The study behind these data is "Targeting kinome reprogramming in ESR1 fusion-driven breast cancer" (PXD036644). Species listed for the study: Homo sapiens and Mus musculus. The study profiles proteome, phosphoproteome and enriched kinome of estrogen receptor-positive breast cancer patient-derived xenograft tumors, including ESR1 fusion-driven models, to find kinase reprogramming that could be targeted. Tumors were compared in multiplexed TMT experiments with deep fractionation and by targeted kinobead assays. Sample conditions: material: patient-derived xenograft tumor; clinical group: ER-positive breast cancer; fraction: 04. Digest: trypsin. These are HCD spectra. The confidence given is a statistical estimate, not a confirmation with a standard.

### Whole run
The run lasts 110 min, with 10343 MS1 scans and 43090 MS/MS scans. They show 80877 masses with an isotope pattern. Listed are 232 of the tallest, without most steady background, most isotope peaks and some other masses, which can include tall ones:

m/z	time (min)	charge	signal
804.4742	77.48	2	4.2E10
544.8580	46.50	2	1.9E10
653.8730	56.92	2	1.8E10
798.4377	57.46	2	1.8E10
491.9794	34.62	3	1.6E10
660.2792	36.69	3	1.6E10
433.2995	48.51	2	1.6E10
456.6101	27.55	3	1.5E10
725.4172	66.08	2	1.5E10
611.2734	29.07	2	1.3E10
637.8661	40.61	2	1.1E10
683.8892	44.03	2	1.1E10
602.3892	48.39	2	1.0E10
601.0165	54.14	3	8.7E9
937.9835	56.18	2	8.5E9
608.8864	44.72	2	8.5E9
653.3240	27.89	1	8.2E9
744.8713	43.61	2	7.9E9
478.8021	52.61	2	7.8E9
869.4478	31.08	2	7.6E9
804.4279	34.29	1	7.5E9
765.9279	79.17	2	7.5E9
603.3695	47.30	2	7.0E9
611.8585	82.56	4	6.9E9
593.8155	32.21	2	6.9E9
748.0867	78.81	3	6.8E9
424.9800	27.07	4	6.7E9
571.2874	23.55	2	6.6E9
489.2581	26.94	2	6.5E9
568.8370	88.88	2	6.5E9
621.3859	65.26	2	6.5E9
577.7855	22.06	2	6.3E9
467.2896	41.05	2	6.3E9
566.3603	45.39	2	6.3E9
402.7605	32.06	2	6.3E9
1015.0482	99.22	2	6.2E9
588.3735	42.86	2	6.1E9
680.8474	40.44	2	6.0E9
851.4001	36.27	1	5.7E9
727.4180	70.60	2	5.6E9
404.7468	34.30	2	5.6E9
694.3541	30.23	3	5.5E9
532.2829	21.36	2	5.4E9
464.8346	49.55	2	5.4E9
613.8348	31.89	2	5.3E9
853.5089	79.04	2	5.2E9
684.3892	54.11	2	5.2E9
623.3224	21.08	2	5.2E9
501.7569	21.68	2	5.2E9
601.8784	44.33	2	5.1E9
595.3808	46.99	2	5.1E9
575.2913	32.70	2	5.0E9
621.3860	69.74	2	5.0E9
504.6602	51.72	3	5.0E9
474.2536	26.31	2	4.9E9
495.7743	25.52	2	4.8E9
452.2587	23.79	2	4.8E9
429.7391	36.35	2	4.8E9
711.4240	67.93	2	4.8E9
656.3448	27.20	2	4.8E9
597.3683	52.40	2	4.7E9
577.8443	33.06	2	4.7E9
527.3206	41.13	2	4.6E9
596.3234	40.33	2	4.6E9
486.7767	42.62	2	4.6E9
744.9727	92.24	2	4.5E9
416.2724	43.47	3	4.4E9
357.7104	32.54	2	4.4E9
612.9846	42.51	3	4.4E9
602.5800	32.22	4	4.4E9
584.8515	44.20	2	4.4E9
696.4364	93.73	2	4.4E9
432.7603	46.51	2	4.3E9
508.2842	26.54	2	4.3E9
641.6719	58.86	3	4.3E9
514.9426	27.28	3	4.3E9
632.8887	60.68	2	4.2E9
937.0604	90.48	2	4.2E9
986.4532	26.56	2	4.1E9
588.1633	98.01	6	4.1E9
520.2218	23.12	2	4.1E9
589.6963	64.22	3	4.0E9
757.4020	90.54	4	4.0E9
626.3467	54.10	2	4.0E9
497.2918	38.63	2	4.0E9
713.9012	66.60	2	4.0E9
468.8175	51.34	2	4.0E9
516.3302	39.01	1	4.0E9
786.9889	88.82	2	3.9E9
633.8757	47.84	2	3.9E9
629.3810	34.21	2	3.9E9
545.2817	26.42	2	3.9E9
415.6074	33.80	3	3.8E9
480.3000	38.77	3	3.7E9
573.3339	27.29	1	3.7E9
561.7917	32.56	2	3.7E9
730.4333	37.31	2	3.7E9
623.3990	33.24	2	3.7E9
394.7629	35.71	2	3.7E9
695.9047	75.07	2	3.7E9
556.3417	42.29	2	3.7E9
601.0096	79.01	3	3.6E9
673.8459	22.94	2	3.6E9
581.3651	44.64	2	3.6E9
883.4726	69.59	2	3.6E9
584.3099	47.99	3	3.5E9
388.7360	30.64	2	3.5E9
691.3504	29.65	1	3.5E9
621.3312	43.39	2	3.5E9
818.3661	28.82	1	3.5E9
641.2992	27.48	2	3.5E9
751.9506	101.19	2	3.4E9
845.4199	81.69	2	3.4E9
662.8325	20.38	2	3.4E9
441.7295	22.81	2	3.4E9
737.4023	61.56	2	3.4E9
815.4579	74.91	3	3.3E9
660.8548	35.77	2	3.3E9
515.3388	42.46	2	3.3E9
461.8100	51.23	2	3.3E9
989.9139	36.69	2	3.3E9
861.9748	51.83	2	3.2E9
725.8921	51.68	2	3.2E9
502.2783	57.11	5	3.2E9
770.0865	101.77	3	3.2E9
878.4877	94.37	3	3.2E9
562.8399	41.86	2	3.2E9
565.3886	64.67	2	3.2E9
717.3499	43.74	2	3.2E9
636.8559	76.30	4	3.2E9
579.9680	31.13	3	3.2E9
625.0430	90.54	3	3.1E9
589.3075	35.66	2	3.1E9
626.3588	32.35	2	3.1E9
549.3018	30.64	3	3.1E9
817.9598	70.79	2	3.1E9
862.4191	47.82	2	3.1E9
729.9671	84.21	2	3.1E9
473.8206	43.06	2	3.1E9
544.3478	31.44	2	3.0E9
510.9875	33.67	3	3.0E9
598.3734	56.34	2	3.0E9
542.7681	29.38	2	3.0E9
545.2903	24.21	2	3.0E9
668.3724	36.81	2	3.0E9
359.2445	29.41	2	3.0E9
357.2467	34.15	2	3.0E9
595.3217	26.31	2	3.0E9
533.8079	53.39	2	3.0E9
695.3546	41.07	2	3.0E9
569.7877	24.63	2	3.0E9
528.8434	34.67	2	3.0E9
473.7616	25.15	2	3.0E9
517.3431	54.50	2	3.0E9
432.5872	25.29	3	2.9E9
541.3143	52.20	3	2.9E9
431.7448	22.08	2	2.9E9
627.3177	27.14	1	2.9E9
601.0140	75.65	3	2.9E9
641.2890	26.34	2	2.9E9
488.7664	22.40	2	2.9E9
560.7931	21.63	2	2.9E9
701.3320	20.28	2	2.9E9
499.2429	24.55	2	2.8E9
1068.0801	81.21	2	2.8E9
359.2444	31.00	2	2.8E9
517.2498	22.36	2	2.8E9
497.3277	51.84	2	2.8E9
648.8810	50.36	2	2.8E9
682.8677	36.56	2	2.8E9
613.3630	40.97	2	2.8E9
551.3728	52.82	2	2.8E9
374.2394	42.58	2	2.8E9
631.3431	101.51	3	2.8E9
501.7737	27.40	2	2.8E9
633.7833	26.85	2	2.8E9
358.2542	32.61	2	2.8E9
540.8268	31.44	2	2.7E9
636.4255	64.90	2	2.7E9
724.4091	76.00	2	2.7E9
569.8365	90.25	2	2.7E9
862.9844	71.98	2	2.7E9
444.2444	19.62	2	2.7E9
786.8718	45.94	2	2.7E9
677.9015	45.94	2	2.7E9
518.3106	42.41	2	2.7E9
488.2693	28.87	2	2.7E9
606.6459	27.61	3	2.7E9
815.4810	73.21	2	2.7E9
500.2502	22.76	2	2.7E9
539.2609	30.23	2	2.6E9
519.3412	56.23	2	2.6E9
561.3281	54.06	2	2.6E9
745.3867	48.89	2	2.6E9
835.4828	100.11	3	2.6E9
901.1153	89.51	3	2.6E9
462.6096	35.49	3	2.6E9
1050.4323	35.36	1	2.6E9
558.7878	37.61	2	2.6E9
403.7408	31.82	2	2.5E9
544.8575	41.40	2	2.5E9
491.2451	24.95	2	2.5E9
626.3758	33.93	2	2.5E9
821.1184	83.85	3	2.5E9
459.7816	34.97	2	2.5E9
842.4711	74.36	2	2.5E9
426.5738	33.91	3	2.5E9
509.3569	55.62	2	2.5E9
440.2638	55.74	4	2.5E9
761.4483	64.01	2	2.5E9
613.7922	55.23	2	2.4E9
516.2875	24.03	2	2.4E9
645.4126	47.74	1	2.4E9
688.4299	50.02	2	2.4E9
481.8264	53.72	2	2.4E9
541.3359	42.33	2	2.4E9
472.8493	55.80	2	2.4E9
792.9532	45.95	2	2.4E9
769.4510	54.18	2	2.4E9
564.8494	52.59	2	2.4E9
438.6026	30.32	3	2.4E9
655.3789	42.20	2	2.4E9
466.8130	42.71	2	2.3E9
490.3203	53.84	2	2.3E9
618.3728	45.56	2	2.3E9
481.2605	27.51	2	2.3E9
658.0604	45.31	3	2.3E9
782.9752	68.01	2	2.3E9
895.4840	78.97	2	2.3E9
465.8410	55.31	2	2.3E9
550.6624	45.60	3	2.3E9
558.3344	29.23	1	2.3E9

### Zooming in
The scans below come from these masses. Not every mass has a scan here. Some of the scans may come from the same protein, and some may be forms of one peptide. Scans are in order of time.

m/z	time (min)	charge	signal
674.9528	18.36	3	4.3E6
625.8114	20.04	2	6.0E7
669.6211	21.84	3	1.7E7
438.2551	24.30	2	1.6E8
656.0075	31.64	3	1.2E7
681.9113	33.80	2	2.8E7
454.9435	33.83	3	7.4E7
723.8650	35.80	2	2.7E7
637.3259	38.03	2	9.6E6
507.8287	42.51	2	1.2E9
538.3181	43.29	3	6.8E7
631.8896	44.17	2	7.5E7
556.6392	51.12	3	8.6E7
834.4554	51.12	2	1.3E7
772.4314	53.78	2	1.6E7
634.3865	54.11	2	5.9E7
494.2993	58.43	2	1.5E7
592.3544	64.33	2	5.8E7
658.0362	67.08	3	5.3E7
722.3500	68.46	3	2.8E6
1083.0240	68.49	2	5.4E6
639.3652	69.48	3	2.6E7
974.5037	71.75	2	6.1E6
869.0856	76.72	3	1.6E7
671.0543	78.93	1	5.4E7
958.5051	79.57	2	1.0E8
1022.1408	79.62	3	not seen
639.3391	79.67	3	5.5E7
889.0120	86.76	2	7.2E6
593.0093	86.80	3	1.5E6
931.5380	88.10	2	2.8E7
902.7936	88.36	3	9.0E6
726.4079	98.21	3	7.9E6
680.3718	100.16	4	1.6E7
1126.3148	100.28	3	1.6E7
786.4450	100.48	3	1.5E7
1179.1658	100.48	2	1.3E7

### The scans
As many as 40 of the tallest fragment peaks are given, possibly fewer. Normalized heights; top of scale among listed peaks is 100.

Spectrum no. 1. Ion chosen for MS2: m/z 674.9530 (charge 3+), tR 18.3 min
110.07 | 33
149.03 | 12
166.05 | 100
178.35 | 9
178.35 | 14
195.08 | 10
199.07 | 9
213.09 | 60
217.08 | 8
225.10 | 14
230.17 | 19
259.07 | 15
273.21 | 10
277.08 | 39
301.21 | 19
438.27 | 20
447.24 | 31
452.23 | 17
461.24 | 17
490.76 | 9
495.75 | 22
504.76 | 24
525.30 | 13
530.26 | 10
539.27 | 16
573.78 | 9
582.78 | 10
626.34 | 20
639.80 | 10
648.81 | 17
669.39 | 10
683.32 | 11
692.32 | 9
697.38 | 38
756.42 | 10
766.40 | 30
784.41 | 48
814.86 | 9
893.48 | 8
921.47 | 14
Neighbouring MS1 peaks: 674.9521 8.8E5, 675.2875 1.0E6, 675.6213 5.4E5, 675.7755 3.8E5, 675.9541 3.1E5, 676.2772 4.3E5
First choice: [+229.1629]-AHSTASHSSSNSEDTEM[+15.9949] - 99%
Protein: Na(+)/H(+) exchange regulatory cofactor NHE-RF3 (PDZK1, Q5T2W1, Homo sapiens) (or a close relative)
Fragment annotation: 166.05 (y1), 301.21 (b1), 438.27 (b2), 525.30 (b3), 626.34 (b4), 697.38 (b5), 784.41 (b6), 921.47 (b7), 461.24 (b7^2), 504.76 (b8^2), 648.81 (b11^2), 692.32 (b12^2), 277.08 (y2-H2O), 766.40 (b6-H2O), 452.23 (b7-H2O^2), 495.75 (b8-H2O^2), 539.27 (b9-H2O^2), 582.78 (b10-H2O^2), 639.80 (b11-H2O^2), 683.32 (b12-H2O^2), 273.21 (a1), 669.39 (a5), 756.42 (a6), 893.48 (a7), 199.07 (SE-H2O internal), 217.08 (SE internal), 225.10 (HS internal), 110.07 (H immonium), 230.17 (whole tag)

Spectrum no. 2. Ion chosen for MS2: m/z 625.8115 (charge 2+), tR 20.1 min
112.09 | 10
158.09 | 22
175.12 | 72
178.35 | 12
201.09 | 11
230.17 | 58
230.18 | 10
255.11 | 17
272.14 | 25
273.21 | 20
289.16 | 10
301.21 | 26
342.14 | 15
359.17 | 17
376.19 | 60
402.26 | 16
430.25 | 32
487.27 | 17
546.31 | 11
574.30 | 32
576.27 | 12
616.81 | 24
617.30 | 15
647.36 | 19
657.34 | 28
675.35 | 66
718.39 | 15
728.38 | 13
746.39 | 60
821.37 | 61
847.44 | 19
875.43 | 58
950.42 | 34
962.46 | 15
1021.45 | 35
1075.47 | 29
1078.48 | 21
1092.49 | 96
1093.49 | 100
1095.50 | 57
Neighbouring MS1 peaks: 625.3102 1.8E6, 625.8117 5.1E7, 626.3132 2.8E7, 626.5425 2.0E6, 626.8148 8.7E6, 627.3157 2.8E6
First choice: [+229.1629]-AEGSTAESNR - 99%
Protein: Angiotensin-converting enzyme (Ace, P09470, Mus musculus)
Fragment annotation: 175.12 (y1), 289.16 (y2), 376.19 (y3), 576.27 (y5), 821.37 (y8), 950.42 (y9), 301.21 (b1), 430.25 (b2), 487.27 (b3), 574.30 (b4), 675.35 (b5), 746.39 (b6), 875.43 (b7), 962.46 (b8), 158.09 (y1-NH3), 272.14 (y2-NH3), 359.17 (y3-NH3), 657.34 (b5-H2O), 728.38 (b6-H2O), 273.21 (a1), 402.26 (a2), 546.31 (a4), 647.36 (a5), 718.39 (a6), 847.44 (a7), 616.81 (p-H2O^2), 617.30 (p-NH3^2), 201.09 (AE internal), 112.09 (R-NH3 immonium), 230.17 (whole tag)

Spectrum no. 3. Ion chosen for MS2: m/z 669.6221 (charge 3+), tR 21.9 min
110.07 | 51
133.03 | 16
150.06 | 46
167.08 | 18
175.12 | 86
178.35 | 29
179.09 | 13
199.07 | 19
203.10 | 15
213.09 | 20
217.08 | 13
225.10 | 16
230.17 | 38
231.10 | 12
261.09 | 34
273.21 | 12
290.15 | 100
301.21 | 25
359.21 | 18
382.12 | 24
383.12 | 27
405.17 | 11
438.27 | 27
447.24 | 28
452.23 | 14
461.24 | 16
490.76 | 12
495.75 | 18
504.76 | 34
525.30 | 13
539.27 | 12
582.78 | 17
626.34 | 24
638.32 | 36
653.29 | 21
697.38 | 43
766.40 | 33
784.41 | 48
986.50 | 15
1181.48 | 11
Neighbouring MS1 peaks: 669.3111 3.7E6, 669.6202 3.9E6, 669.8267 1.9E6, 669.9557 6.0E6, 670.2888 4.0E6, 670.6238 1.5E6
Compared with scan 1, the neutral mass is about 15.99 Da lighter. Recurring here: that scan's b1, b2, b3, b4, b5, b6, b7^2 and b8^2. Moved by the same mass: that scan's y1 to 150.06.
First choice: [+229.1629]-AHSTASHSSSNSEDTEM - 99%
Protein: Na(+)/H(+) exchange regulatory cofactor NHE-RF3 (PDZK1, Q5T2W1, Homo sapiens) (or a close relative)
Fragment annotation: 150.06 (y1), 301.21 (b1), 438.27 (b2), 525.30 (b3), 626.34 (b4), 697.38 (b5), 784.41 (b6), 461.24 (b7^2), 504.76 (b8^2), 261.09 (y2-H2O), 766.40 (b6-H2O), 452.23 (b7-H2O^2), 495.75 (b8-H2O^2), 539.27 (b9-H2O^2), 582.78 (b10-H2O^2), 273.21 (a1), 199.07 (SE-H2O internal), 203.10 (TE-CO internal), 213.09 (TE-H2O internal), 217.08 (SE internal), 225.10 (HS internal), 231.10 (TE internal), 110.07 (H immonium), 230.17 (whole tag)

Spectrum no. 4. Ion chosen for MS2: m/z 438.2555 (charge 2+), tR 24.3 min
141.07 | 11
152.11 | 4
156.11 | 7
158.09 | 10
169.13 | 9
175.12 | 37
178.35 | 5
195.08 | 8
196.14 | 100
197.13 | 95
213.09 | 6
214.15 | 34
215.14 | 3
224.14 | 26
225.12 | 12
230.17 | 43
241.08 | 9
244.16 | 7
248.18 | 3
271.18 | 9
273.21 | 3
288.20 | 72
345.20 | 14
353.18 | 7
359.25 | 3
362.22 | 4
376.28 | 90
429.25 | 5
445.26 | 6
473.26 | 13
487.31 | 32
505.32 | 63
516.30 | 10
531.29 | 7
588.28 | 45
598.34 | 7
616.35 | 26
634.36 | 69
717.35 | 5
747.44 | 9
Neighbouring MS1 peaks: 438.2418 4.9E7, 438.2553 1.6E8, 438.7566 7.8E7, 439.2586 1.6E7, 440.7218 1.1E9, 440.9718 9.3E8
First choice: no confident match

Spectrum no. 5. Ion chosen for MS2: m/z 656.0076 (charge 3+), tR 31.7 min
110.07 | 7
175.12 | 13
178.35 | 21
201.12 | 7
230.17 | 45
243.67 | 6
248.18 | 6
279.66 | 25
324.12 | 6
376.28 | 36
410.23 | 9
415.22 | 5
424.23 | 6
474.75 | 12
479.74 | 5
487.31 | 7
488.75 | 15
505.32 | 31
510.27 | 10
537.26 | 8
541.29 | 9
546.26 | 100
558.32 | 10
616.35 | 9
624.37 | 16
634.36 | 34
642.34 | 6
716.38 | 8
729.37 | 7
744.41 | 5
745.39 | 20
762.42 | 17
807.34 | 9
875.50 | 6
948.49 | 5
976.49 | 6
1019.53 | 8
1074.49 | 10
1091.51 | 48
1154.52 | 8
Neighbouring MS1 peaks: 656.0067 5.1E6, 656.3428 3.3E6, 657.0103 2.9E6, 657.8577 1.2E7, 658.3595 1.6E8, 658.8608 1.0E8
First choice: [+229.1629]-RGDTSTEDIQEEK[+229.1629] - 99%
Protein: C-myc promoter-binding protein (DENND4A, Q7Z401, Homo sapiens)
Fragment annotation: 376.28 (y1), 505.32 (y2), 634.36 (y3), 762.42 (y4), 875.50 (y5), 558.32 (b3), 279.66 (b3^2), 424.23 (b6^2), 976.49 (b7), 488.75 (b7^2), 1091.51 (b8), 546.26 (b8^2), 487.31 (y2-H2O), 616.35 (y3-H2O), 744.41 (y4-H2O), 745.39 (y4-NH3), 541.29 (b3-NH3), 642.34 (b4-NH3), 729.37 (b5-NH3), 415.22 (b6-H2O^2), 479.74 (b7-H2O^2), 1074.49 (b8-NH3), 537.26 (b8-H2O^2), 948.49 (a7), 230.17 (whole tag)

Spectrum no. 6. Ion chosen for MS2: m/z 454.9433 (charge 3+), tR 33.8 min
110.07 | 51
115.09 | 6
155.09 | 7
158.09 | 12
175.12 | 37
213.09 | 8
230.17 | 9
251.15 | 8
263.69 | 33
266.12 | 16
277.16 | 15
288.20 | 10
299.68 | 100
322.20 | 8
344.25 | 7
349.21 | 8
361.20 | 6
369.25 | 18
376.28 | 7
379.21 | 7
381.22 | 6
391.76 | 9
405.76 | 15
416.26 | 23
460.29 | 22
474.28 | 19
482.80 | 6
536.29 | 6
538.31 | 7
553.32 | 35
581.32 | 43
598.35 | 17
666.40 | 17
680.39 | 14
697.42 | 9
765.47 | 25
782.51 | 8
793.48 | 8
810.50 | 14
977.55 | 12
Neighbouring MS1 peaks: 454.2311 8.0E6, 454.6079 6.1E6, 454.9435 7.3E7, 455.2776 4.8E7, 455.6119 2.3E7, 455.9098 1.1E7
First choice: [+229.1629]-RPDVLHQLR - 99%
Protein: Complement factor D (Cfd, P03953, Mus musculus)
Fragment annotation: 175.12 (y1), 288.20 (y2), 416.26 (y3), 553.32 (y4), 277.16 (y4^2), 666.40 (y5), 765.47 (y6), 977.55 (y8), 598.35 (b3), 299.68 (b3^2), 697.42 (b4), 349.21 (b4^2), 810.50 (b5), 405.76 (b5^2), 474.28 (b6^2), 538.31 (b7^2), 158.09 (y1-NH3), 536.29 (y4-NH3), 581.32 (b3-NH3), 680.39 (b4-NH3), 793.48 (b5-NH3), 782.51 (a5), 213.09 (PD internal), 251.15 (LH internal), 266.12 (HQ internal), 379.21 (LHQ internal), 110.07 (H immonium), 230.17 (whole tag)

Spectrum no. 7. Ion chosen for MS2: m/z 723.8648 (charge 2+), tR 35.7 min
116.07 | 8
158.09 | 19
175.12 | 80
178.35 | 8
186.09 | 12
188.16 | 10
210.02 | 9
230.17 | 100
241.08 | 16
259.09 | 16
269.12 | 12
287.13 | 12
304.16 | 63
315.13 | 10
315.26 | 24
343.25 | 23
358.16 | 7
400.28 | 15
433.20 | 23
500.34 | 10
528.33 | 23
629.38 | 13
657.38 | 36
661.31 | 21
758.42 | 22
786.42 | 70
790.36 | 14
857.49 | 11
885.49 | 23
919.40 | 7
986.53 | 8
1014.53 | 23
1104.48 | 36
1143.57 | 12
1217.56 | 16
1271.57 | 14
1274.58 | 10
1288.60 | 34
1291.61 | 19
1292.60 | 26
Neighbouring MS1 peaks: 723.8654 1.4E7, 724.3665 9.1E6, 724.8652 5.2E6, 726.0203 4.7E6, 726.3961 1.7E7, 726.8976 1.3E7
First choice: [+229.1629]-LGQEEVEEER - 99%
Protein: Peroxisomal leader peptide-processing protease (TYSND1, Q2T9J0, Homo sapiens)
Fragment annotation: 175.12 (y1), 304.16 (y2), 433.20 (y3), 661.31 (y5), 790.36 (y6), 919.40 (y7), 1104.48 (y9), 343.25 (b1), 400.28 (b2), 528.33 (b3), 657.38 (b4), 786.42 (b5), 885.49 (b6), 1014.53 (b7), 1143.57 (b8), 158.09 (y1-NH3), 287.13 (y2-NH3), 315.26 (a1), 500.34 (a3), 629.38 (a4), 758.42 (a5), 857.49 (a6), 986.53 (a7), 186.09 (GQ internal), 241.08 (EE-H2O internal), 259.09 (EE internal), 315.13 (GQE internal), 358.16 (EEV internal), 230.17 (whole tag)

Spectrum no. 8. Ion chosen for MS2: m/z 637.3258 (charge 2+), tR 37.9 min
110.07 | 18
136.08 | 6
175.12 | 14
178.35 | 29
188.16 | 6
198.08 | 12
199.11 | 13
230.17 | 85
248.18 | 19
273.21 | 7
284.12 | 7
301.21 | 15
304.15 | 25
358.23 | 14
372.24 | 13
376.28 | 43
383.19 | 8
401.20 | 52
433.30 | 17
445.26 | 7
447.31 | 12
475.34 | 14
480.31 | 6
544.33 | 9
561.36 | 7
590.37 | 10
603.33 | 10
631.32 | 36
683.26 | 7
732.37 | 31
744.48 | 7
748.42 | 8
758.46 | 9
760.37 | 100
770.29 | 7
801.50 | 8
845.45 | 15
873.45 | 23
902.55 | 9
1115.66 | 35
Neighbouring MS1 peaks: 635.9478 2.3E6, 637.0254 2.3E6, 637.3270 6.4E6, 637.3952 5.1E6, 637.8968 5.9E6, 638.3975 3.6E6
First choice: [+229.1629]-QSGEELPPTS - 99%
Protein: Sperm-associated antigen 7 (SPAG7, O75391, Homo sapiens)
Fragment annotation: 304.15 (y3), 401.20 (y4), 358.23 (b1), 445.26 (b2), 631.32 (b4), 760.37 (b5), 873.45 (b6), 383.19 (y4-H2O), 603.33 (a4), 732.37 (a5), 845.45 (a6), 230.17 (whole tag)

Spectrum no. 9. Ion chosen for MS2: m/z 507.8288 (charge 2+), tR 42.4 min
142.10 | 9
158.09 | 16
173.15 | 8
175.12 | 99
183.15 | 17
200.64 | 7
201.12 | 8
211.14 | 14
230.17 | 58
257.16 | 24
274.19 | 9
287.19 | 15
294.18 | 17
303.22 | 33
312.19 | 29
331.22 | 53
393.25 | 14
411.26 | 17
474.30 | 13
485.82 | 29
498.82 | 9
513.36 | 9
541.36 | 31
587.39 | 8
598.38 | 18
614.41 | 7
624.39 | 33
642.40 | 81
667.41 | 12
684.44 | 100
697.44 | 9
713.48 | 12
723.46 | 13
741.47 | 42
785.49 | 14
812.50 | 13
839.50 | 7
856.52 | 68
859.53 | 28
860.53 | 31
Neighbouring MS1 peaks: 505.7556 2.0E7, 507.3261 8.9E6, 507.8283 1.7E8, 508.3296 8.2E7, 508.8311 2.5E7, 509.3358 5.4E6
First choice: [+229.1629]-TPITVVR - 99%
Protein: Gelsolin (Gsn, P13020, Mus musculus)
Fragment annotation: 175.12 (y1), 274.19 (y2), 474.30 (y4), 587.39 (y5), 684.44 (y6), 331.22 (b1), 541.36 (b3), 642.40 (b4), 741.47 (b5), 158.09 (y1-NH3), 257.16 (y2-NH3), 667.41 (y6-NH3), 624.39 (b4-H2O), 723.46 (b5-H2O), 303.22 (a1), 513.36 (a3), 614.41 (a4), 713.48 (a5), 498.82 (p-H2O^2), 183.15 (PI-CO internal), 201.12 (TV internal), 211.14 (PI internal), 294.18 (PIT-H2O internal), 312.19 (PIT internal), 411.26 (PITV internal), 230.17 (whole tag)

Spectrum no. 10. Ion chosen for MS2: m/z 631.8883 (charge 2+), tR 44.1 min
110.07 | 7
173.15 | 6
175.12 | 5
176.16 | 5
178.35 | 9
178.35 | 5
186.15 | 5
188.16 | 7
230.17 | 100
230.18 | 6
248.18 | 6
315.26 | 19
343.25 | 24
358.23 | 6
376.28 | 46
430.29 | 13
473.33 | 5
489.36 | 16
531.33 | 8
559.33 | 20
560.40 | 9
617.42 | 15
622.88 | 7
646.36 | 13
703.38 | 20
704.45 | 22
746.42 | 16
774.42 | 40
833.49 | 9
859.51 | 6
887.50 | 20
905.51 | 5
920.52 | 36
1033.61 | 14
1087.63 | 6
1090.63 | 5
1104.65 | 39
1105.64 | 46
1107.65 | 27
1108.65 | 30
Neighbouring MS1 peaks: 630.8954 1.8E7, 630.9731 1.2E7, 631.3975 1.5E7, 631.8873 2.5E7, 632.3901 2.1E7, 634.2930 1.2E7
First choice: [+229.1629]-LSESGAIK[+229.1629] - 99%
Protein: Phosducin-like protein 3 (Pdcl3, Q8BVF2, Mus musculus)
Fragment annotation: 376.28 (y1), 489.36 (y2), 560.40 (y3), 617.42 (y4), 704.45 (y5), 833.49 (y6), 920.52 (y7), 343.25 (b1), 430.29 (b2), 559.33 (b3), 646.36 (b4), 703.38 (b5), 774.42 (b6), 887.50 (b7), 315.26 (a1), 531.33 (a3), 746.42 (a6), 859.51 (a7), 622.88 (p-H2O^2), 230.17 (whole tag)

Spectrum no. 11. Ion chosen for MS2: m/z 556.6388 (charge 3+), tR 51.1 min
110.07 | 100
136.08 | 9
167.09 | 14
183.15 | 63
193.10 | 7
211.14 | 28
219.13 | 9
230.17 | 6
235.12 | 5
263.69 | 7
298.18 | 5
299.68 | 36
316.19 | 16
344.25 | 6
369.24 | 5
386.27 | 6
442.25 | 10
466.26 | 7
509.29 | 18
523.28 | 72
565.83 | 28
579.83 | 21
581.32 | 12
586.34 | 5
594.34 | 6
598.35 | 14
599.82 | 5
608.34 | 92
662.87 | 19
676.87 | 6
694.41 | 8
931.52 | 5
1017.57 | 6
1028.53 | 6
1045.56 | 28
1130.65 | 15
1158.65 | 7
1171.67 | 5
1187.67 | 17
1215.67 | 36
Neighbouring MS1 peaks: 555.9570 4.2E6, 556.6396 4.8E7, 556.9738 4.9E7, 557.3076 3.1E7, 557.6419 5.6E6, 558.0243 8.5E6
First choice: [+229.1629]-RPDLYGNLGHPLS - 99%
Protein: Deaminated glutathione amidase (NIT1, Q86X76, Homo sapiens)
Fragment annotation: 219.13 (y2), 316.19 (y3), 386.27 (b1), 598.35 (b3), 299.68 (b3^2), 931.52 (b6), 466.26 (b6^2), 1045.56 (b7), 523.28 (b7^2), 1158.65 (b8), 579.83 (b8^2), 1215.67 (b9), 608.34 (b9^2), 676.87 (b10^2), 298.18 (y3-H2O), 581.32 (b3-NH3), 694.41 (b4-NH3), 1028.53 (b7-NH3), 599.82 (b9-NH3^2), 1017.57 (a7), 1130.65 (a8), 1187.67 (a9), 183.15 (PL-CO internal), 211.14 (PL internal), 235.12 (HP internal), 110.07 (H immonium), 136.08 (Y immonium), 230.17 (whole tag)

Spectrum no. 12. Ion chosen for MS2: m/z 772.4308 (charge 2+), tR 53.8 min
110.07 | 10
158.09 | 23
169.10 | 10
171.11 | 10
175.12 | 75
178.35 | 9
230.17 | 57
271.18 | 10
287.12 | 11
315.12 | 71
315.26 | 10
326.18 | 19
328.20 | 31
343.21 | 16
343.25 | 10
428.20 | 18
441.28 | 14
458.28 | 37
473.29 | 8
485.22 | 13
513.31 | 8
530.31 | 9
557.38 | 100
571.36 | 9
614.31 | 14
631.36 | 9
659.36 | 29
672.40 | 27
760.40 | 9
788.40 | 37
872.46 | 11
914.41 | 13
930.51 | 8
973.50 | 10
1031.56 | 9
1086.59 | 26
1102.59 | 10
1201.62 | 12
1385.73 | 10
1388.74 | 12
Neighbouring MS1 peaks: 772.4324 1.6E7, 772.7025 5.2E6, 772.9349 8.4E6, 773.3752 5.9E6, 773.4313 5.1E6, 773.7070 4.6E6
First choice: [+229.1629]-LDLTGSGGTAVPAR - 99%
Protein: Heat shock 70 kDa protein 12A (Hspa12a, Q8K0U4, Mus musculus)
Fragment annotation: 175.12 (y1), 343.21 (y3), 513.31 (y5), 872.46 (y10), 973.50 (y11), 1086.59 (y12), 1201.62 (y13), 343.25 (b1), 458.28 (b2), 571.36 (b3), 930.51 (b8), 1031.56 (b9), 1102.59 (b10), 158.09 (y1-NH3), 326.18 (y3-NH3), 315.26 (a1), 230.17 (whole tag)

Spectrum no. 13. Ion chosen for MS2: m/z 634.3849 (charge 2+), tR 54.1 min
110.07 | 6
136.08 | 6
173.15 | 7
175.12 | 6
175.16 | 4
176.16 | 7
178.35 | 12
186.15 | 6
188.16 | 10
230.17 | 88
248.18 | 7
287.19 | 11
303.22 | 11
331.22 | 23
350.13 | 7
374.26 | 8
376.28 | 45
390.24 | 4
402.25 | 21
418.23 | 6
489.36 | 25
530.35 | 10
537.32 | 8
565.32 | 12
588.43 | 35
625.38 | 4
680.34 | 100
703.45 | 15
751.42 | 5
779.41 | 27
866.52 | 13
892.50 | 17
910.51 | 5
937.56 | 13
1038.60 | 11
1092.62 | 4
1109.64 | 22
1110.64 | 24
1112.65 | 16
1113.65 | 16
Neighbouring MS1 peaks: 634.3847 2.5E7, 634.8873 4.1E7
First choice: [+229.1629]-TAYDVLK[+229.1629] - 99%
Protein: C-myc promoter-binding protein (DENND4A, Q7Z401, Homo sapiens)
Fragment annotation: 376.28 (y1), 489.36 (y2), 588.43 (y3), 703.45 (y4), 866.52 (y5), 937.56 (y6), 331.22 (b1), 402.25 (b2), 565.32 (b3), 680.34 (b4), 779.41 (b5), 892.50 (b6), 303.22 (a1), 374.26 (a2), 537.32 (a3), 751.42 (a5), 625.38 (p-H2O^2), 350.13 (AYD internal), 136.08 (Y immonium), 230.17 (whole tag)

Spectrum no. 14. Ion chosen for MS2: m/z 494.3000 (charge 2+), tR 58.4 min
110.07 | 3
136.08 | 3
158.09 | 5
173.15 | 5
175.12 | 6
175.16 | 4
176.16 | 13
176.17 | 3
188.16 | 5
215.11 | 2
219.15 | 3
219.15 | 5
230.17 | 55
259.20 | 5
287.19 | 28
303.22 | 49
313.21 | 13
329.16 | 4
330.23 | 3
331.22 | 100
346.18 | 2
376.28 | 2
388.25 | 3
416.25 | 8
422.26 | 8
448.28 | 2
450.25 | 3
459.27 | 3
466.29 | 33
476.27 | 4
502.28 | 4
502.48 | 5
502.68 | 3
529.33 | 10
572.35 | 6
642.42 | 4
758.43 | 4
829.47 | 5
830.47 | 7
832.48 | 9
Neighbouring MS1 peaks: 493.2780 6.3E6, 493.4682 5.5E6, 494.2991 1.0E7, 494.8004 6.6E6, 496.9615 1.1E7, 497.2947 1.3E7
First choice: [+229.1629]-WLIGGGR - 90%
Protein: WD repeat-containing protein 41 (WDR41, Q9HAD4, Homo sapiens)
Fragment annotation: 175.12 (y1), 346.18 (y4), 459.27 (y5), 572.35 (y6), 416.25 (b1), 529.33 (b2), 642.42 (b3), 158.09 (y1-NH3), 215.11 (y2-NH3), 329.16 (y4-NH3), 388.25 (a1), 230.17 (whole tag)

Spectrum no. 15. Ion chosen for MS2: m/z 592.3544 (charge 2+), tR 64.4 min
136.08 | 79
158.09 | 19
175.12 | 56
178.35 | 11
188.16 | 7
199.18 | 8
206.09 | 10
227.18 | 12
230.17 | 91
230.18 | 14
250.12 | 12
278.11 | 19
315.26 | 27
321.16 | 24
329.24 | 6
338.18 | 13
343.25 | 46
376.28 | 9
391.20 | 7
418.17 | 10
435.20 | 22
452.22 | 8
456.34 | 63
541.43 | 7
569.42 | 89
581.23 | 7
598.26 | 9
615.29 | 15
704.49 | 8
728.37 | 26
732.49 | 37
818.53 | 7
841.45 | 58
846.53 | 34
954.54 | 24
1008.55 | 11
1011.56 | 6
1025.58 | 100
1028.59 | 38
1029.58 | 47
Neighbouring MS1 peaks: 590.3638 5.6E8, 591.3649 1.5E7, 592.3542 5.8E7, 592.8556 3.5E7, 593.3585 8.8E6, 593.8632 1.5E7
First choice: [+229.1629]-IILYNYR - 99%
Protein: Gelsolin (Gsn, P13020, Mus musculus)
Fragment annotation: 175.12 (y1), 338.18 (y2), 452.22 (y3), 615.29 (y4), 728.37 (y5), 841.45 (y6), 343.25 (b1), 456.34 (b2), 569.42 (b3), 732.49 (b4), 846.53 (b5), 158.09 (y1-NH3), 321.16 (y2-NH3), 435.20 (y3-NH3), 598.26 (y4-NH3), 315.26 (a1), 541.43 (a3), 704.49 (a4), 818.53 (a5), 199.18 (IL-CO internal), 227.18 (IL internal), 250.12 (YN-CO internal), 278.11 (YN internal), 391.20 (LYN internal), 136.08 (Y immonium), 230.17 (whole tag)

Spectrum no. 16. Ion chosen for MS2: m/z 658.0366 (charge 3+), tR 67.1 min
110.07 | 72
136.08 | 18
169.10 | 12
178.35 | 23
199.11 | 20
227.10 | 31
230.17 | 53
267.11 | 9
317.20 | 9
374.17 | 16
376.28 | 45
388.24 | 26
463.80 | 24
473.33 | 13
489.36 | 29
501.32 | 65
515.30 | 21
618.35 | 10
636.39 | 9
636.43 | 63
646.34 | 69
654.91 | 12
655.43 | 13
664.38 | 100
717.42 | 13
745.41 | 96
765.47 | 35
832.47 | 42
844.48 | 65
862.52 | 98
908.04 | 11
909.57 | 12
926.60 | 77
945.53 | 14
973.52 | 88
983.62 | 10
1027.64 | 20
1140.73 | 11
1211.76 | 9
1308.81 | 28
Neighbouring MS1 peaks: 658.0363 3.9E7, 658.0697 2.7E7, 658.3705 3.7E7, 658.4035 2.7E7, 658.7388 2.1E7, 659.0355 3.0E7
First choice: [+229.1629]-PSTMVVEHPEFLK[+229.1629] - 99%
Protein: Gelsolin (Gsn, P13020, Mus musculus)
Fragment annotation: 376.28 (y1), 489.36 (y2), 636.43 (y3), 765.47 (y4), 862.52 (y5), 515.30 (b3), 646.34 (b4), 745.41 (b5), 844.48 (b6), 973.52 (b7), 618.35 (a4), 717.42 (a5), 945.53 (a7), 199.11 (PE-CO internal), 227.10 (PE internal), 267.11 (EH internal), 374.17 (PEF internal), 110.07 (H immonium), 230.17 (whole tag)

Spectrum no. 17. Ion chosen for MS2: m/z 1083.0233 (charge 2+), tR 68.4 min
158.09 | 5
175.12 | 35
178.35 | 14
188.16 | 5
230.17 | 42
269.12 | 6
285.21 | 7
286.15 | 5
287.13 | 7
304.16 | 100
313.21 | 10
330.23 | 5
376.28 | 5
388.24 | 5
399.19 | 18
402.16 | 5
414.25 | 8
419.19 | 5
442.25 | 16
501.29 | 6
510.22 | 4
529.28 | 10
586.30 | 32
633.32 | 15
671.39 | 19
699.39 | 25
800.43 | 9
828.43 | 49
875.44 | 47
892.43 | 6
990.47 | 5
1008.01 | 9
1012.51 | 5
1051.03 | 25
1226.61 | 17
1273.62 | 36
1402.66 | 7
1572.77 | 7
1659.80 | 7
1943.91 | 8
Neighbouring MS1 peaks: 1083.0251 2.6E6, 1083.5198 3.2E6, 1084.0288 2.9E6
First choice: [+229.1629]-M[+15.9949]ESGIEPSVDLETLDER - 99%
Protein: Glucose-induced degradation protein 8 homolog (GID8, Q9NWU2, Homo sapiens)
Fragment annotation: 175.12 (y1), 304.16 (y2), 419.19 (y3), 633.32 (y5), 875.44 (y7), 990.47 (y8), 1273.62 (y11), 1402.66 (y12), 1572.77 (y14), 1659.80 (y15), 892.43 (b6), 158.09 (y1-NH3), 286.15 (y2-H2O), 287.13 (y2-NH3), 402.16 (y3-NH3), 442.25 (b2-CH4SO), 529.28 (b3-CH4SO), 586.30 (b4-CH4SO), 699.39 (b5-CH4SO), 828.43 (b6-CH4SO), 1012.51 (b8-CH4SO), 1226.61 (b10-CH4SO), 1051.03 (p-CH4SO^2), 399.19 (PSVD internal), 230.17 (whole tag)

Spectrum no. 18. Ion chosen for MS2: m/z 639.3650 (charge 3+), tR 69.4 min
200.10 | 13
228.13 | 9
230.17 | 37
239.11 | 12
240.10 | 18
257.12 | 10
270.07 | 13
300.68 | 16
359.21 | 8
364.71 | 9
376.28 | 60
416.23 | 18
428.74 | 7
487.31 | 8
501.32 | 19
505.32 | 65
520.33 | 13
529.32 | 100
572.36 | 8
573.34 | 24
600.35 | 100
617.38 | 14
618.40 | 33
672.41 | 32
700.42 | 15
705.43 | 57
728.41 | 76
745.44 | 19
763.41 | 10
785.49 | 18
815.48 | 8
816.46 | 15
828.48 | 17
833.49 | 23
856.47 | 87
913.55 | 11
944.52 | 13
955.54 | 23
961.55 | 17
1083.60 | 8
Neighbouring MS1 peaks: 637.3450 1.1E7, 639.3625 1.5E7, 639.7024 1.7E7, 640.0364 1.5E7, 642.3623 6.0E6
First choice: [+229.1629]-EGLAQQVQQSLEK[+229.1629] - 99%
Protein: Protein phosphatase 1 regulatory subunit 21 (PPP1R21, Q6ZMI0, Homo sapiens)
Fragment annotation: 376.28 (y1), 505.32 (y2), 618.40 (y3), 705.43 (y4), 833.49 (y5), 961.55 (y6), 359.21 (b1), 416.23 (b2), 529.32 (b3), 600.35 (b4), 728.41 (b5), 856.47 (b6), 955.54 (b7), 1083.60 (b8), 487.31 (y2-H2O), 815.48 (y5-H2O), 816.46 (y5-NH3), 944.52 (y6-NH3), 501.32 (a3), 572.36 (a4), 700.42 (a5), 828.48 (a6), 200.10 (AQ internal), 228.13 (QV internal), 257.12 (QQ internal), 230.17 (whole tag)

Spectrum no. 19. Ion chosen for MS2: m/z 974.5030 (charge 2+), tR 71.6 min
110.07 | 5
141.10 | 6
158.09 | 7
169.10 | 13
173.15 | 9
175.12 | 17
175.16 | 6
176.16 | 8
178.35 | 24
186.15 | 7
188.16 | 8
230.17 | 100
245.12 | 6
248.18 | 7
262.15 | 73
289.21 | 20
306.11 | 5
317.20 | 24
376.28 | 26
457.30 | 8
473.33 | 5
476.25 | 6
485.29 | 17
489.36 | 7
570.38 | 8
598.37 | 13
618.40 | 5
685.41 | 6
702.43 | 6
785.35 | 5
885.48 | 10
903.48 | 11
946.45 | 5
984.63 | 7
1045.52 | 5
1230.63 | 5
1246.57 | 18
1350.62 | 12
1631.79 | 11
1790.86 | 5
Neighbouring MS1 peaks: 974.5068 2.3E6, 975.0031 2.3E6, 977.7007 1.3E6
First choice: [+229.1629]-SPAISW[+31.9898]VNNLEVDSR - 90%
Protein: UDP-glucose:glycoprotein glucosyltransferase 1 (Uggt1, Q6P5E4, Mus musculus)
Fragment annotation: 175.12 (y1), 262.15 (y2), 476.25 (y4), 946.45 (y8), 1045.52 (y9), 1350.62 (y11), 1631.79 (y14), 317.20 (b1), 485.29 (b3), 598.37 (b4), 685.41 (b5), 903.48 (b6), 1230.63 (b9), 158.09 (y1-NH3), 245.12 (y2-NH3), 1246.57 (y10-NH3), 289.21 (a1), 457.30 (a3), 570.38 (a4), 141.10 (PA-CO internal), 169.10 (PA internal), 306.11 (SW[+31.9898] internal), 230.17 (whole tag)

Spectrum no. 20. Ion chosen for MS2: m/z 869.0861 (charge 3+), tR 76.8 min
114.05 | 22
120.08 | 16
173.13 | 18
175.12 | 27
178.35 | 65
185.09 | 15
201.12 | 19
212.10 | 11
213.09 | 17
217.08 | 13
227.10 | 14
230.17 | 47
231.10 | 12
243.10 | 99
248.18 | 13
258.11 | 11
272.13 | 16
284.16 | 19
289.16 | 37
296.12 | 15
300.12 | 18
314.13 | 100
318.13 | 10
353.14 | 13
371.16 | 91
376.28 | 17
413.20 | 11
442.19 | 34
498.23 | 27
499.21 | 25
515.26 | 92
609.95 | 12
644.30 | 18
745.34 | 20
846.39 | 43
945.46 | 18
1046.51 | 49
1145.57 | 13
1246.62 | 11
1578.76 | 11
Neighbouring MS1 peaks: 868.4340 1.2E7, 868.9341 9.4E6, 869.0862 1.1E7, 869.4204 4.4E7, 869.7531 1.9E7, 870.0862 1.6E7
First choice: [+42.0106]-AEAGAGLSETVTETTVTVTTEPENR - 99%
Protein: E3 ubiquitin-protein ligase PPP1R11 (PPP1R11, O60927, Homo sapiens)
Fragment annotation: 175.12 (y1), 289.16 (y2), 515.26 (y4), 644.30 (y5), 745.34 (y6), 846.39 (y7), 945.46 (y8), 1046.51 (y9), 1145.57 (y10), 1246.62 (y11), 114.05 (b1), 243.10 (b2), 314.13 (b3), 371.16 (b4), 442.19 (b5), 499.21 (b6), 272.13 (y2-NH3), 498.23 (y4-NH3), 296.12 (b3-H2O), 353.14 (b4-H2O), 173.13 (LS-CO internal), 201.12 (LS internal), 213.09 (ET-H2O internal), 217.08 (SE internal), 227.10 (EP internal), 231.10 (ET internal), 258.11 (EAG internal), 300.12 (SET-H2O internal), 318.13 (SET internal)

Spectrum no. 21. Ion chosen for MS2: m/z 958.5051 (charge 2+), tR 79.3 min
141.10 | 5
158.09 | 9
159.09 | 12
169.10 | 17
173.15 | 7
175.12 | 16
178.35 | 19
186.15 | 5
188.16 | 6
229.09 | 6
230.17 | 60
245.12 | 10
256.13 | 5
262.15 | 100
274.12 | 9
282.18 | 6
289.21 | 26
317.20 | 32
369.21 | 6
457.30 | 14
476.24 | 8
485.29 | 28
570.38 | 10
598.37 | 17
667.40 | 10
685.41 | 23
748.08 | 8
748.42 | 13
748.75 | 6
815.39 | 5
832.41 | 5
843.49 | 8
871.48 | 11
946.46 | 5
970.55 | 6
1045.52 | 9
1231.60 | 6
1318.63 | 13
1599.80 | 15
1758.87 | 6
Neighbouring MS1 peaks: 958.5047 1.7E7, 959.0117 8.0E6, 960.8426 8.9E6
Against scan 19, the neutral mass is about 32.00 Da lighter. The peaks in common include scan 19's b3, b4, b5, y1, y2, y4, y8 and y9. Moved by the same mass: scan 19's b6 to 871.48, y11 to 1318.63, y14 to 1599.80.
First choice: [+229.1629]-SPAISWVNNLEVDSR - 99%
Protein: UDP-glucose:glycoprotein glucosyltransferase 1 (Uggt1, Q6P5E4, Mus musculus)
Fragment annotation: 175.12 (y1), 262.15 (y2), 476.24 (y4), 832.41 (y7), 946.46 (y8), 1045.52 (y9), 1231.60 (y10), 1318.63 (y11), 1599.80 (y14), 317.20 (b1), 485.29 (b3), 598.37 (b4), 685.41 (b5), 871.48 (b6), 970.55 (b7), 158.09 (y1-NH3), 245.12 (y2-NH3), 815.39 (y7-NH3), 667.40 (b5-H2O), 289.21 (a1), 457.30 (a3), 570.38 (a4), 843.49 (a6), 141.10 (PA-CO internal), 169.10 (PA internal), 229.09 (NN internal), 274.12 (SW internal), 282.18 (PAI internal), 369.21 (PAIS internal), 159.09 (W immonium), 230.17 (whole tag)

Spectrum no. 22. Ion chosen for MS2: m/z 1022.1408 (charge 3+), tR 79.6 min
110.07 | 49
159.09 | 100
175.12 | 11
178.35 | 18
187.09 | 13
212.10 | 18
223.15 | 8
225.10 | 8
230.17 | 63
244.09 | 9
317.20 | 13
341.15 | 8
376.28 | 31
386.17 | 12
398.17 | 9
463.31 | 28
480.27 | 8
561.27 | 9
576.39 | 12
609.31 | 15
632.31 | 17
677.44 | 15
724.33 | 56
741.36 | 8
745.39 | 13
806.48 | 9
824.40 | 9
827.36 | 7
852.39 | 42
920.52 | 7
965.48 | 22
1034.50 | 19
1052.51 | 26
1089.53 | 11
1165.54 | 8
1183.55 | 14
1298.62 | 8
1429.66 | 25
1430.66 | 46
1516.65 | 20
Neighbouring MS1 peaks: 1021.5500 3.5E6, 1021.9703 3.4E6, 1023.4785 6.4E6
First choice: [+229.1629]-SYEDQLSMMSDHLC[+57.0215]SMNETLSK[+229.1629] - 99%
Protein: Protein phosphatase 1 regulatory subunit 21 (PPP1R21, Q6ZMI0, Homo sapiens)
Fragment annotation: 376.28 (y1), 463.31 (y2), 576.39 (y3), 677.44 (y4), 806.48 (y5), 920.52 (y6), 1298.62 (y9), 317.20 (b1), 480.27 (b2), 609.31 (b3), 724.33 (b4), 852.39 (b5), 965.48 (b6), 1052.51 (b7), 1183.55 (b8), 1516.65 (b11), 827.36 (b12^2), 223.15 (y2-H2O^2), 1034.50 (b7-H2O), 1165.54 (b8-H2O), 824.40 (a5), 244.09 (DQ internal), 110.07 (H immonium), 230.17 (whole tag)

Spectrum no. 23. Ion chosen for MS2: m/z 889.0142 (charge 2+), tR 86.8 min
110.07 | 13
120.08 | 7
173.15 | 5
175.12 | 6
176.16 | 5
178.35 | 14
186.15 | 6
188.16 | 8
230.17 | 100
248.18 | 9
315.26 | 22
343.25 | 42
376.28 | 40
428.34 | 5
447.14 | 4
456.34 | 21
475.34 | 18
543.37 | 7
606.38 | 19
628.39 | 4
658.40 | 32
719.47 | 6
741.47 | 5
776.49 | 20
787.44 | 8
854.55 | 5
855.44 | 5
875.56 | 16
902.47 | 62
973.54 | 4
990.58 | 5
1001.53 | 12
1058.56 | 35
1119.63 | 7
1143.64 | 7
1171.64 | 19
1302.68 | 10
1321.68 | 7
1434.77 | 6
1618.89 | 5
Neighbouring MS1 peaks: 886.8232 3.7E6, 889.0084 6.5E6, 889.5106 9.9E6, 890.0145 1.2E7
First choice: [+229.1629]-LLSDEDVGLMVK[+229.1629] - 99%
Protein: Neutrophil cytosol factor 4 (Ncf4, P97369, Mus musculus)
Fragment annotation: 376.28 (y1), 475.34 (y2), 606.38 (y3), 719.47 (y4), 776.49 (y5), 875.56 (y6), 990.58 (y7), 1119.63 (y8), 1321.68 (y10), 1434.77 (y11), 343.25 (b1), 456.34 (b2), 543.37 (b3), 658.40 (b4), 787.44 (b5), 902.47 (b6), 1001.53 (b7), 1058.56 (b8), 1171.64 (b9), 1302.68 (b10), 315.26 (a1), 428.34 (a2), 973.54 (a7), 1143.64 (a9), 447.14 (SDED internal), 230.17 (whole tag)

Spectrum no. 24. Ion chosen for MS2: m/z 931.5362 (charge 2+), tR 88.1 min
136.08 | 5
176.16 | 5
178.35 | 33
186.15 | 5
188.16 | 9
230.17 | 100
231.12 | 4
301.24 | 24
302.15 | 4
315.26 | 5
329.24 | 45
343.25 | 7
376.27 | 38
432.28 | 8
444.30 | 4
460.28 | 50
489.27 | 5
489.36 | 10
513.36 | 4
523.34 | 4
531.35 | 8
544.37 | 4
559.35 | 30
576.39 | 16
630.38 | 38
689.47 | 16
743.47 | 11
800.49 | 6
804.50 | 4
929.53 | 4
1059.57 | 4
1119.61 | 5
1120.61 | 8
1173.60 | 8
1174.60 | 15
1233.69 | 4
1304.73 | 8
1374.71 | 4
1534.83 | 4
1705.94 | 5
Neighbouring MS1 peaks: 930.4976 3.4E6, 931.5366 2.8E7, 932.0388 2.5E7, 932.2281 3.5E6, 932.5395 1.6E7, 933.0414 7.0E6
First choice: [+229.1629]-VMVALGEEDLSIK[+229.1629] - 99%
Protein: [Pyruvate dehydrogenase (acetyl-transferring)] kinase isozyme 2, mitochondrial (PDK2, Q15119, Homo sapiens)
Fragment annotation: 376.27 (y1), 489.36 (y2), 576.39 (y3), 689.47 (y4), 804.50 (y5), 1119.61 (y8), 329.24 (b1), 460.28 (b2), 559.35 (b3), 630.38 (b4), 743.47 (b5), 800.49 (b6), 929.53 (b7), 1173.60 (b9), 301.24 (a1), 432.28 (a2), 531.35 (a3), 231.12 (MV internal), 302.15 (MVA internal), 230.17 (whole tag)

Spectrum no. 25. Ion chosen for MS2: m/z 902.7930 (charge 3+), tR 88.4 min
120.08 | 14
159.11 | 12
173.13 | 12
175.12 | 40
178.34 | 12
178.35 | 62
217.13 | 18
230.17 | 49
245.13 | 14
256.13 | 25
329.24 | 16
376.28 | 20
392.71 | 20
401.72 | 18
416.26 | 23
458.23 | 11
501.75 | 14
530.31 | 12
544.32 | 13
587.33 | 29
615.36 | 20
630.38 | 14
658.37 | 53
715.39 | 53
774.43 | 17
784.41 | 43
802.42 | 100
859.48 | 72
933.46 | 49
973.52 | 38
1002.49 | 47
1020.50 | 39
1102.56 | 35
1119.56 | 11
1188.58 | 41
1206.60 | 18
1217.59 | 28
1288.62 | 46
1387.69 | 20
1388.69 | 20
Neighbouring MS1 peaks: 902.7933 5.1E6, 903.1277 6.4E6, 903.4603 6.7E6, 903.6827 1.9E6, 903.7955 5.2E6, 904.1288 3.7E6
First choice: [+229.1629]-VSNGAGSMSVSLVADENPFAQGALR - 99%
Protein: Gelsolin (Gsn, P13020, Mus musculus)
Fragment annotation: 175.12 (y1), 416.26 (y4), 544.32 (y5), 615.36 (y6), 859.48 (y8), 973.52 (y9), 1102.56 (y10), 1217.59 (y11), 1288.62 (y12), 1387.69 (y13), 329.24 (b1), 530.31 (b3), 587.33 (b4), 658.37 (b5), 715.39 (b6), 802.42 (b7), 933.46 (b8), 1020.50 (b9), 1119.56 (b10), 1206.60 (b11), 784.41 (b7-H2O), 1002.49 (b9-H2O), 1188.58 (b11-H2O), 630.38 (a5), 774.43 (a7), 217.13 (PF-CO internal), 245.13 (PF internal), 120.08 (F immonium), 230.17 (whole tag), 1388.69 (y13 13C)

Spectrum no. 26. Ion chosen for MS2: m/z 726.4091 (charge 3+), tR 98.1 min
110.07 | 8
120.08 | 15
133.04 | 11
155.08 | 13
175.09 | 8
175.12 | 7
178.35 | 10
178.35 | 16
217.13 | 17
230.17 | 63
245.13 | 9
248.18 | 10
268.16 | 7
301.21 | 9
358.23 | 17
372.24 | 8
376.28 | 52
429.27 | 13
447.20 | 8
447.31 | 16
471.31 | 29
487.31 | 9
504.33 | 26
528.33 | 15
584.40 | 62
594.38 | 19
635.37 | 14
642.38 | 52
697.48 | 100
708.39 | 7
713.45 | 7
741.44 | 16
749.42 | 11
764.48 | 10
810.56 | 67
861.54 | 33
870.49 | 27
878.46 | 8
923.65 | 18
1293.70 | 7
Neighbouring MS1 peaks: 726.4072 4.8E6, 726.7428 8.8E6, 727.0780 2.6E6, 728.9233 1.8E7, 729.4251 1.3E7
First choice: [+229.1629]-QLLLLLC[+57.0215]SEENMQK[+229.1629] - 99%
Protein: Leucine-rich PPR motif-containing protein, mitochondrial (Lrpprc, Q6PB66, Mus musculus)
Fragment annotation: 376.28 (y1), 504.33 (y2), 635.37 (y3), 749.42 (y4), 878.46 (y5), 358.23 (b1), 471.31 (b2), 584.40 (b3), 697.48 (b4), 810.56 (b5), 923.65 (b6), 487.31 (y2-NH3), 133.04 (C(cam) immonium), 230.17 (whole tag)

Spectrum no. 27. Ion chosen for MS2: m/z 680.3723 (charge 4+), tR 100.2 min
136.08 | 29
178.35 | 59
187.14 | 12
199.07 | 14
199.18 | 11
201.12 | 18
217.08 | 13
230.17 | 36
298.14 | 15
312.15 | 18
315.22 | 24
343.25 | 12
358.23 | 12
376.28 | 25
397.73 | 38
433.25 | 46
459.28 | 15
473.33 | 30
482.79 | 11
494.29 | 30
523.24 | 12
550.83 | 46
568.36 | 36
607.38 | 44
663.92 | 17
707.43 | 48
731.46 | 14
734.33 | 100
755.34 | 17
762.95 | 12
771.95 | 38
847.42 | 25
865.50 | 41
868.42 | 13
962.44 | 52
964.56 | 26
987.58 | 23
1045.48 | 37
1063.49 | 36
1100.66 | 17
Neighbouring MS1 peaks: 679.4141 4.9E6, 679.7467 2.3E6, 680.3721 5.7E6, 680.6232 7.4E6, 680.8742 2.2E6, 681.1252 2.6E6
First choice: [+229.1629]-QTC[+57.0215]DLDTLESLLLTAADRPK[+229.1629] - 99%
Protein: UDP-glucose:glycoprotein glucosyltransferase 1 (Uggt1, Q6P5E4, Mus musculus)
Fragment annotation: 376.28 (y1), 473.33 (y2), 315.22 (y3^2), 987.58 (y7), 494.29 (y7^2), 1100.66 (y8), 550.83 (y8^2), 607.38 (y9^2), 663.92 (y10^2), 707.43 (y11^2), 771.95 (y12^2), 358.23 (b1), 459.28 (b2), 734.33 (b4), 847.42 (b5), 962.44 (b6), 1063.49 (b7), 762.95 (y12-H2O^2), 1045.48 (b7-H2O), 199.07 (DT-H2O internal), 201.12 (SL internal), 217.08 (DT internal), 230.17 (whole tag)

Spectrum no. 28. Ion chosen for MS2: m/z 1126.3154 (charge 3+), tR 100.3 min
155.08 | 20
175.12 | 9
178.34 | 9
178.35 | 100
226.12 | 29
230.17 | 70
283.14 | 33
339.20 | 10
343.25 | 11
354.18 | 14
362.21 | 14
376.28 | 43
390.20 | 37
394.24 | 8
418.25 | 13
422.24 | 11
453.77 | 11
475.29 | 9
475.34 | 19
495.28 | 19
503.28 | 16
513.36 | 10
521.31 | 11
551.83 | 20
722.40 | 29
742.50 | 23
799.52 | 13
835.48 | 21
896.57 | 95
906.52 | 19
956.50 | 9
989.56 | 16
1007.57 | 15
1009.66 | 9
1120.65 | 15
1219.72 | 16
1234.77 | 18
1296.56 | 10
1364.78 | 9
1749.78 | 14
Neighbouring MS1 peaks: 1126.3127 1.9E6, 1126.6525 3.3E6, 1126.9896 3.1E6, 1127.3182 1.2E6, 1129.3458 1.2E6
First choice: [+229.1629]-GPPPSGIATLVSGIAGGGAPGQAPGALPGPGLVK[+229.1629] - 90%
Protein: Dynactin subunit 1 (Dctn1, E9Q586, Mus musculus)
Fragment annotation: 376.28 (y1), 475.34 (y2), 742.50 (y5), 799.52 (y6), 896.57 (y7), 1009.66 (y8), 1234.77 (y11), 722.40 (b6), 835.48 (b7), 906.52 (b8), 1007.57 (b9), 1120.65 (b10), 1219.72 (b11), 989.56 (b9-H2O), 226.12 (GAP internal), 283.14 (PGQ internal), 339.20 (PGAL internal), 354.18 (APGQ internal), 422.24 (PGPGL internal), 521.31 (PGPGLV internal), 230.17 (whole tag)

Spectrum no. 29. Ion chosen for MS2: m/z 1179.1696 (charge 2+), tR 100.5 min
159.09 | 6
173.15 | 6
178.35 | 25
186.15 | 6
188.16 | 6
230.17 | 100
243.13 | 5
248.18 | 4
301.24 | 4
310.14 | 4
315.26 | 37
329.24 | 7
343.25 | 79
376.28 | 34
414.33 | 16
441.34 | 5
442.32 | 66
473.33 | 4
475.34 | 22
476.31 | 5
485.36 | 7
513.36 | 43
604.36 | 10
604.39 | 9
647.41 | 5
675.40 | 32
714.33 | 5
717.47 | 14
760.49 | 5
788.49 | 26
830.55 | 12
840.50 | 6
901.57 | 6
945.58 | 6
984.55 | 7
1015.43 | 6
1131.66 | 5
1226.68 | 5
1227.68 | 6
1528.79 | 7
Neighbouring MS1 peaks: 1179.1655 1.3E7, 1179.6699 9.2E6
First choice: [+229.1629]-LVAPTEGSLEWDILEVK[+229.1629] - 99%
Protein: WD repeat-containing protein 41 (WDR41, Q9HAD4, Homo sapiens)
Fragment annotation: 376.28 (y1), 475.34 (y2), 604.39 (y3), 717.47 (y4), 830.55 (y5), 945.58 (y6), 1131.66 (y7), 343.25 (b1), 442.32 (b2), 513.36 (b3), 840.50 (b6), 984.55 (b8), 1226.68 (b10), 315.26 (a1), 414.33 (a2), 485.36 (a3), 243.13 (LE internal), 159.09 (W immonium), 230.17 (whole tag), 1227.68 (b10 13C)

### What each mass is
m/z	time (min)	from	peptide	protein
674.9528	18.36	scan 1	[+229.1629]-AHSTASHSSSNSEDTEM[+15.9949]	PDZK1 (or a close relative)
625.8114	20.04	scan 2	[+229.1629]-AEGSTAESNR	Ace
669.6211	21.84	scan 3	[+229.1629]-AHSTASHSSSNSEDTEM	PDZK1 (or a close relative)
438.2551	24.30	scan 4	unknown	-
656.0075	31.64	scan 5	[+229.1629]-RGDTSTEDIQEEK[+229.1629]	DENND4A
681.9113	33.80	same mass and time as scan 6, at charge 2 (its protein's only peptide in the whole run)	[+229.1629]-RPDVLHQLR	Cfd (rests on one peptide)
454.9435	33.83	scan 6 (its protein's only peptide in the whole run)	[+229.1629]-RPDVLHQLR	Cfd (rests on one peptide)
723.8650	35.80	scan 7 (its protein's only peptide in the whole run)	[+229.1629]-LGQEEVEEER	TYSND1 (rests on one peptide)
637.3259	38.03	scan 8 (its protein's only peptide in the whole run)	[+229.1629]-QSGEELPPTS	SPAG7 (rests on one peptide)
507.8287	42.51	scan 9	[+229.1629]-TPITVVR	Gsn
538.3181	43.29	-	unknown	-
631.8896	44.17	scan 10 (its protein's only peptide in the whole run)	[+229.1629]-LSESGAIK[+229.1629]	Pdcl3 (rests on one peptide)
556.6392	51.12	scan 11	[+229.1629]-RPDLYGNLGHPLS	NIT1
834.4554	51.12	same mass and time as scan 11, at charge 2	[+229.1629]-RPDLYGNLGHPLS	NIT1
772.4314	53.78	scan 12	[+229.1629]-LDLTGSGGTAVPAR	Hspa12a
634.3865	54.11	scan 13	[+229.1629]-TAYDVLK[+229.1629]	DENND4A
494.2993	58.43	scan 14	[+229.1629]-WLIGGGR	WDR41
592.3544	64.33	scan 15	[+229.1629]-IILYNYR	Gsn
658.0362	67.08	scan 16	[+229.1629]-PSTMVVEHPEFLK[+229.1629]	Gsn
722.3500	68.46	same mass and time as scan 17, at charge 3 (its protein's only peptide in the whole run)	[+229.1629]-M[+15.9949]ESGIEPSVDLETLDER	GID8 (rests on one peptide)
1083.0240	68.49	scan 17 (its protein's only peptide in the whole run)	[+229.1629]-M[+15.9949]ESGIEPSVDLETLDER	GID8 (rests on one peptide)
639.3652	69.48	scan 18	[+229.1629]-EGLAQQVQQSLEK[+229.1629]	PPP1R21
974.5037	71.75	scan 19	[+229.1629]-SPAISW[+31.9898]VNNLEVDSR	Uggt1
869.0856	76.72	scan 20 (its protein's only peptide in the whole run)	[+42.0106]-AEAGAGLSETVTETTVTVTTEPENR	PPP1R11 (rests on one peptide)
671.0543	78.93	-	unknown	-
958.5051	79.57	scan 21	[+229.1629]-SPAISWVNNLEVDSR	Uggt1
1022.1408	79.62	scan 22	[+229.1629]-SYEDQLSMMSDHLC[+57.0215]SMNETLSK[+229.1629]	PPP1R21
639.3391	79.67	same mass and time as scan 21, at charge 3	[+229.1629]-SPAISWVNNLEVDSR	Uggt1
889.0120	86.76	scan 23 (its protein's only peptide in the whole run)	[+229.1629]-LLSDEDVGLMVK[+229.1629]	Ncf4 (rests on one peptide)
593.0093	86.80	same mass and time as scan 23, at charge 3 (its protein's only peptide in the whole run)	[+229.1629]-LLSDEDVGLMVK[+229.1629]	Ncf4 (rests on one peptide)
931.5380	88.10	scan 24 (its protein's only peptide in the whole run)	[+229.1629]-VMVALGEEDLSIK[+229.1629]	PDK2 (rests on one peptide)
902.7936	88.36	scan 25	[+229.1629]-VSNGAGSMSVSLVADENPFAQGALR	Gsn
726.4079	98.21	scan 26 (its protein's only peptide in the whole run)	[+229.1629]-QLLLLLC[+57.0215]SEENMQK[+229.1629]	Lrpprc (rests on one peptide)
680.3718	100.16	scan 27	[+229.1629]-QTC[+57.0215]DLDTLESLLLTAADRPK[+229.1629]	Uggt1
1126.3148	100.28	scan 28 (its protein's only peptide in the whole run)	[+229.1629]-GPPPSGIATLVSGIAGGGAPGQAPGALPGPGLVK[+229.1629]	Dctn1 (rests on one peptide)
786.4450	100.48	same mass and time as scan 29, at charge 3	[+229.1629]-LVAPTEGSLEWDILEVK[+229.1629]	WDR41
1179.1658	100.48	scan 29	[+229.1629]-LVAPTEGSLEWDILEVK[+229.1629]	WDR41

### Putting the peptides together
- Scans 5 and 13: 2 peptides of C-myc promoter-binding protein (DENND4A, Q7Z401, Homo sapiens). These scans cover residues 792-798 and 918-930 of its 1863 residues.
- Scans 9, 15, 16 and 25: 4 peptides of Gelsolin (Gsn, P13020, Mus musculus). These scans cover residues 47-59, 301-325, 473-479 and 740-746 of its 780 residues.
- Scans 14 and 29: 2 peptides of WD repeat-containing protein 41 (WDR41, Q9HAD4, Homo sapiens). These scans cover residues 4-10 and 200-216 of its 459 residues.
- Scans 18 and 22: 2 peptides of Protein phosphatase 1 regulatory subunit 21 (PPP1R21, Q6ZMI0, Homo sapiens). These scans cover residues 559-571 and 737-758 of its 780 residues.
- Scans 19, 21 and 27: 2 peptides of UDP-glucose:glycoprotein glucosyltransferase 1 (Uggt1, Q6P5E4, Mus musculus). These scans cover residues 157-176 and 455-469 of its 1551 residues.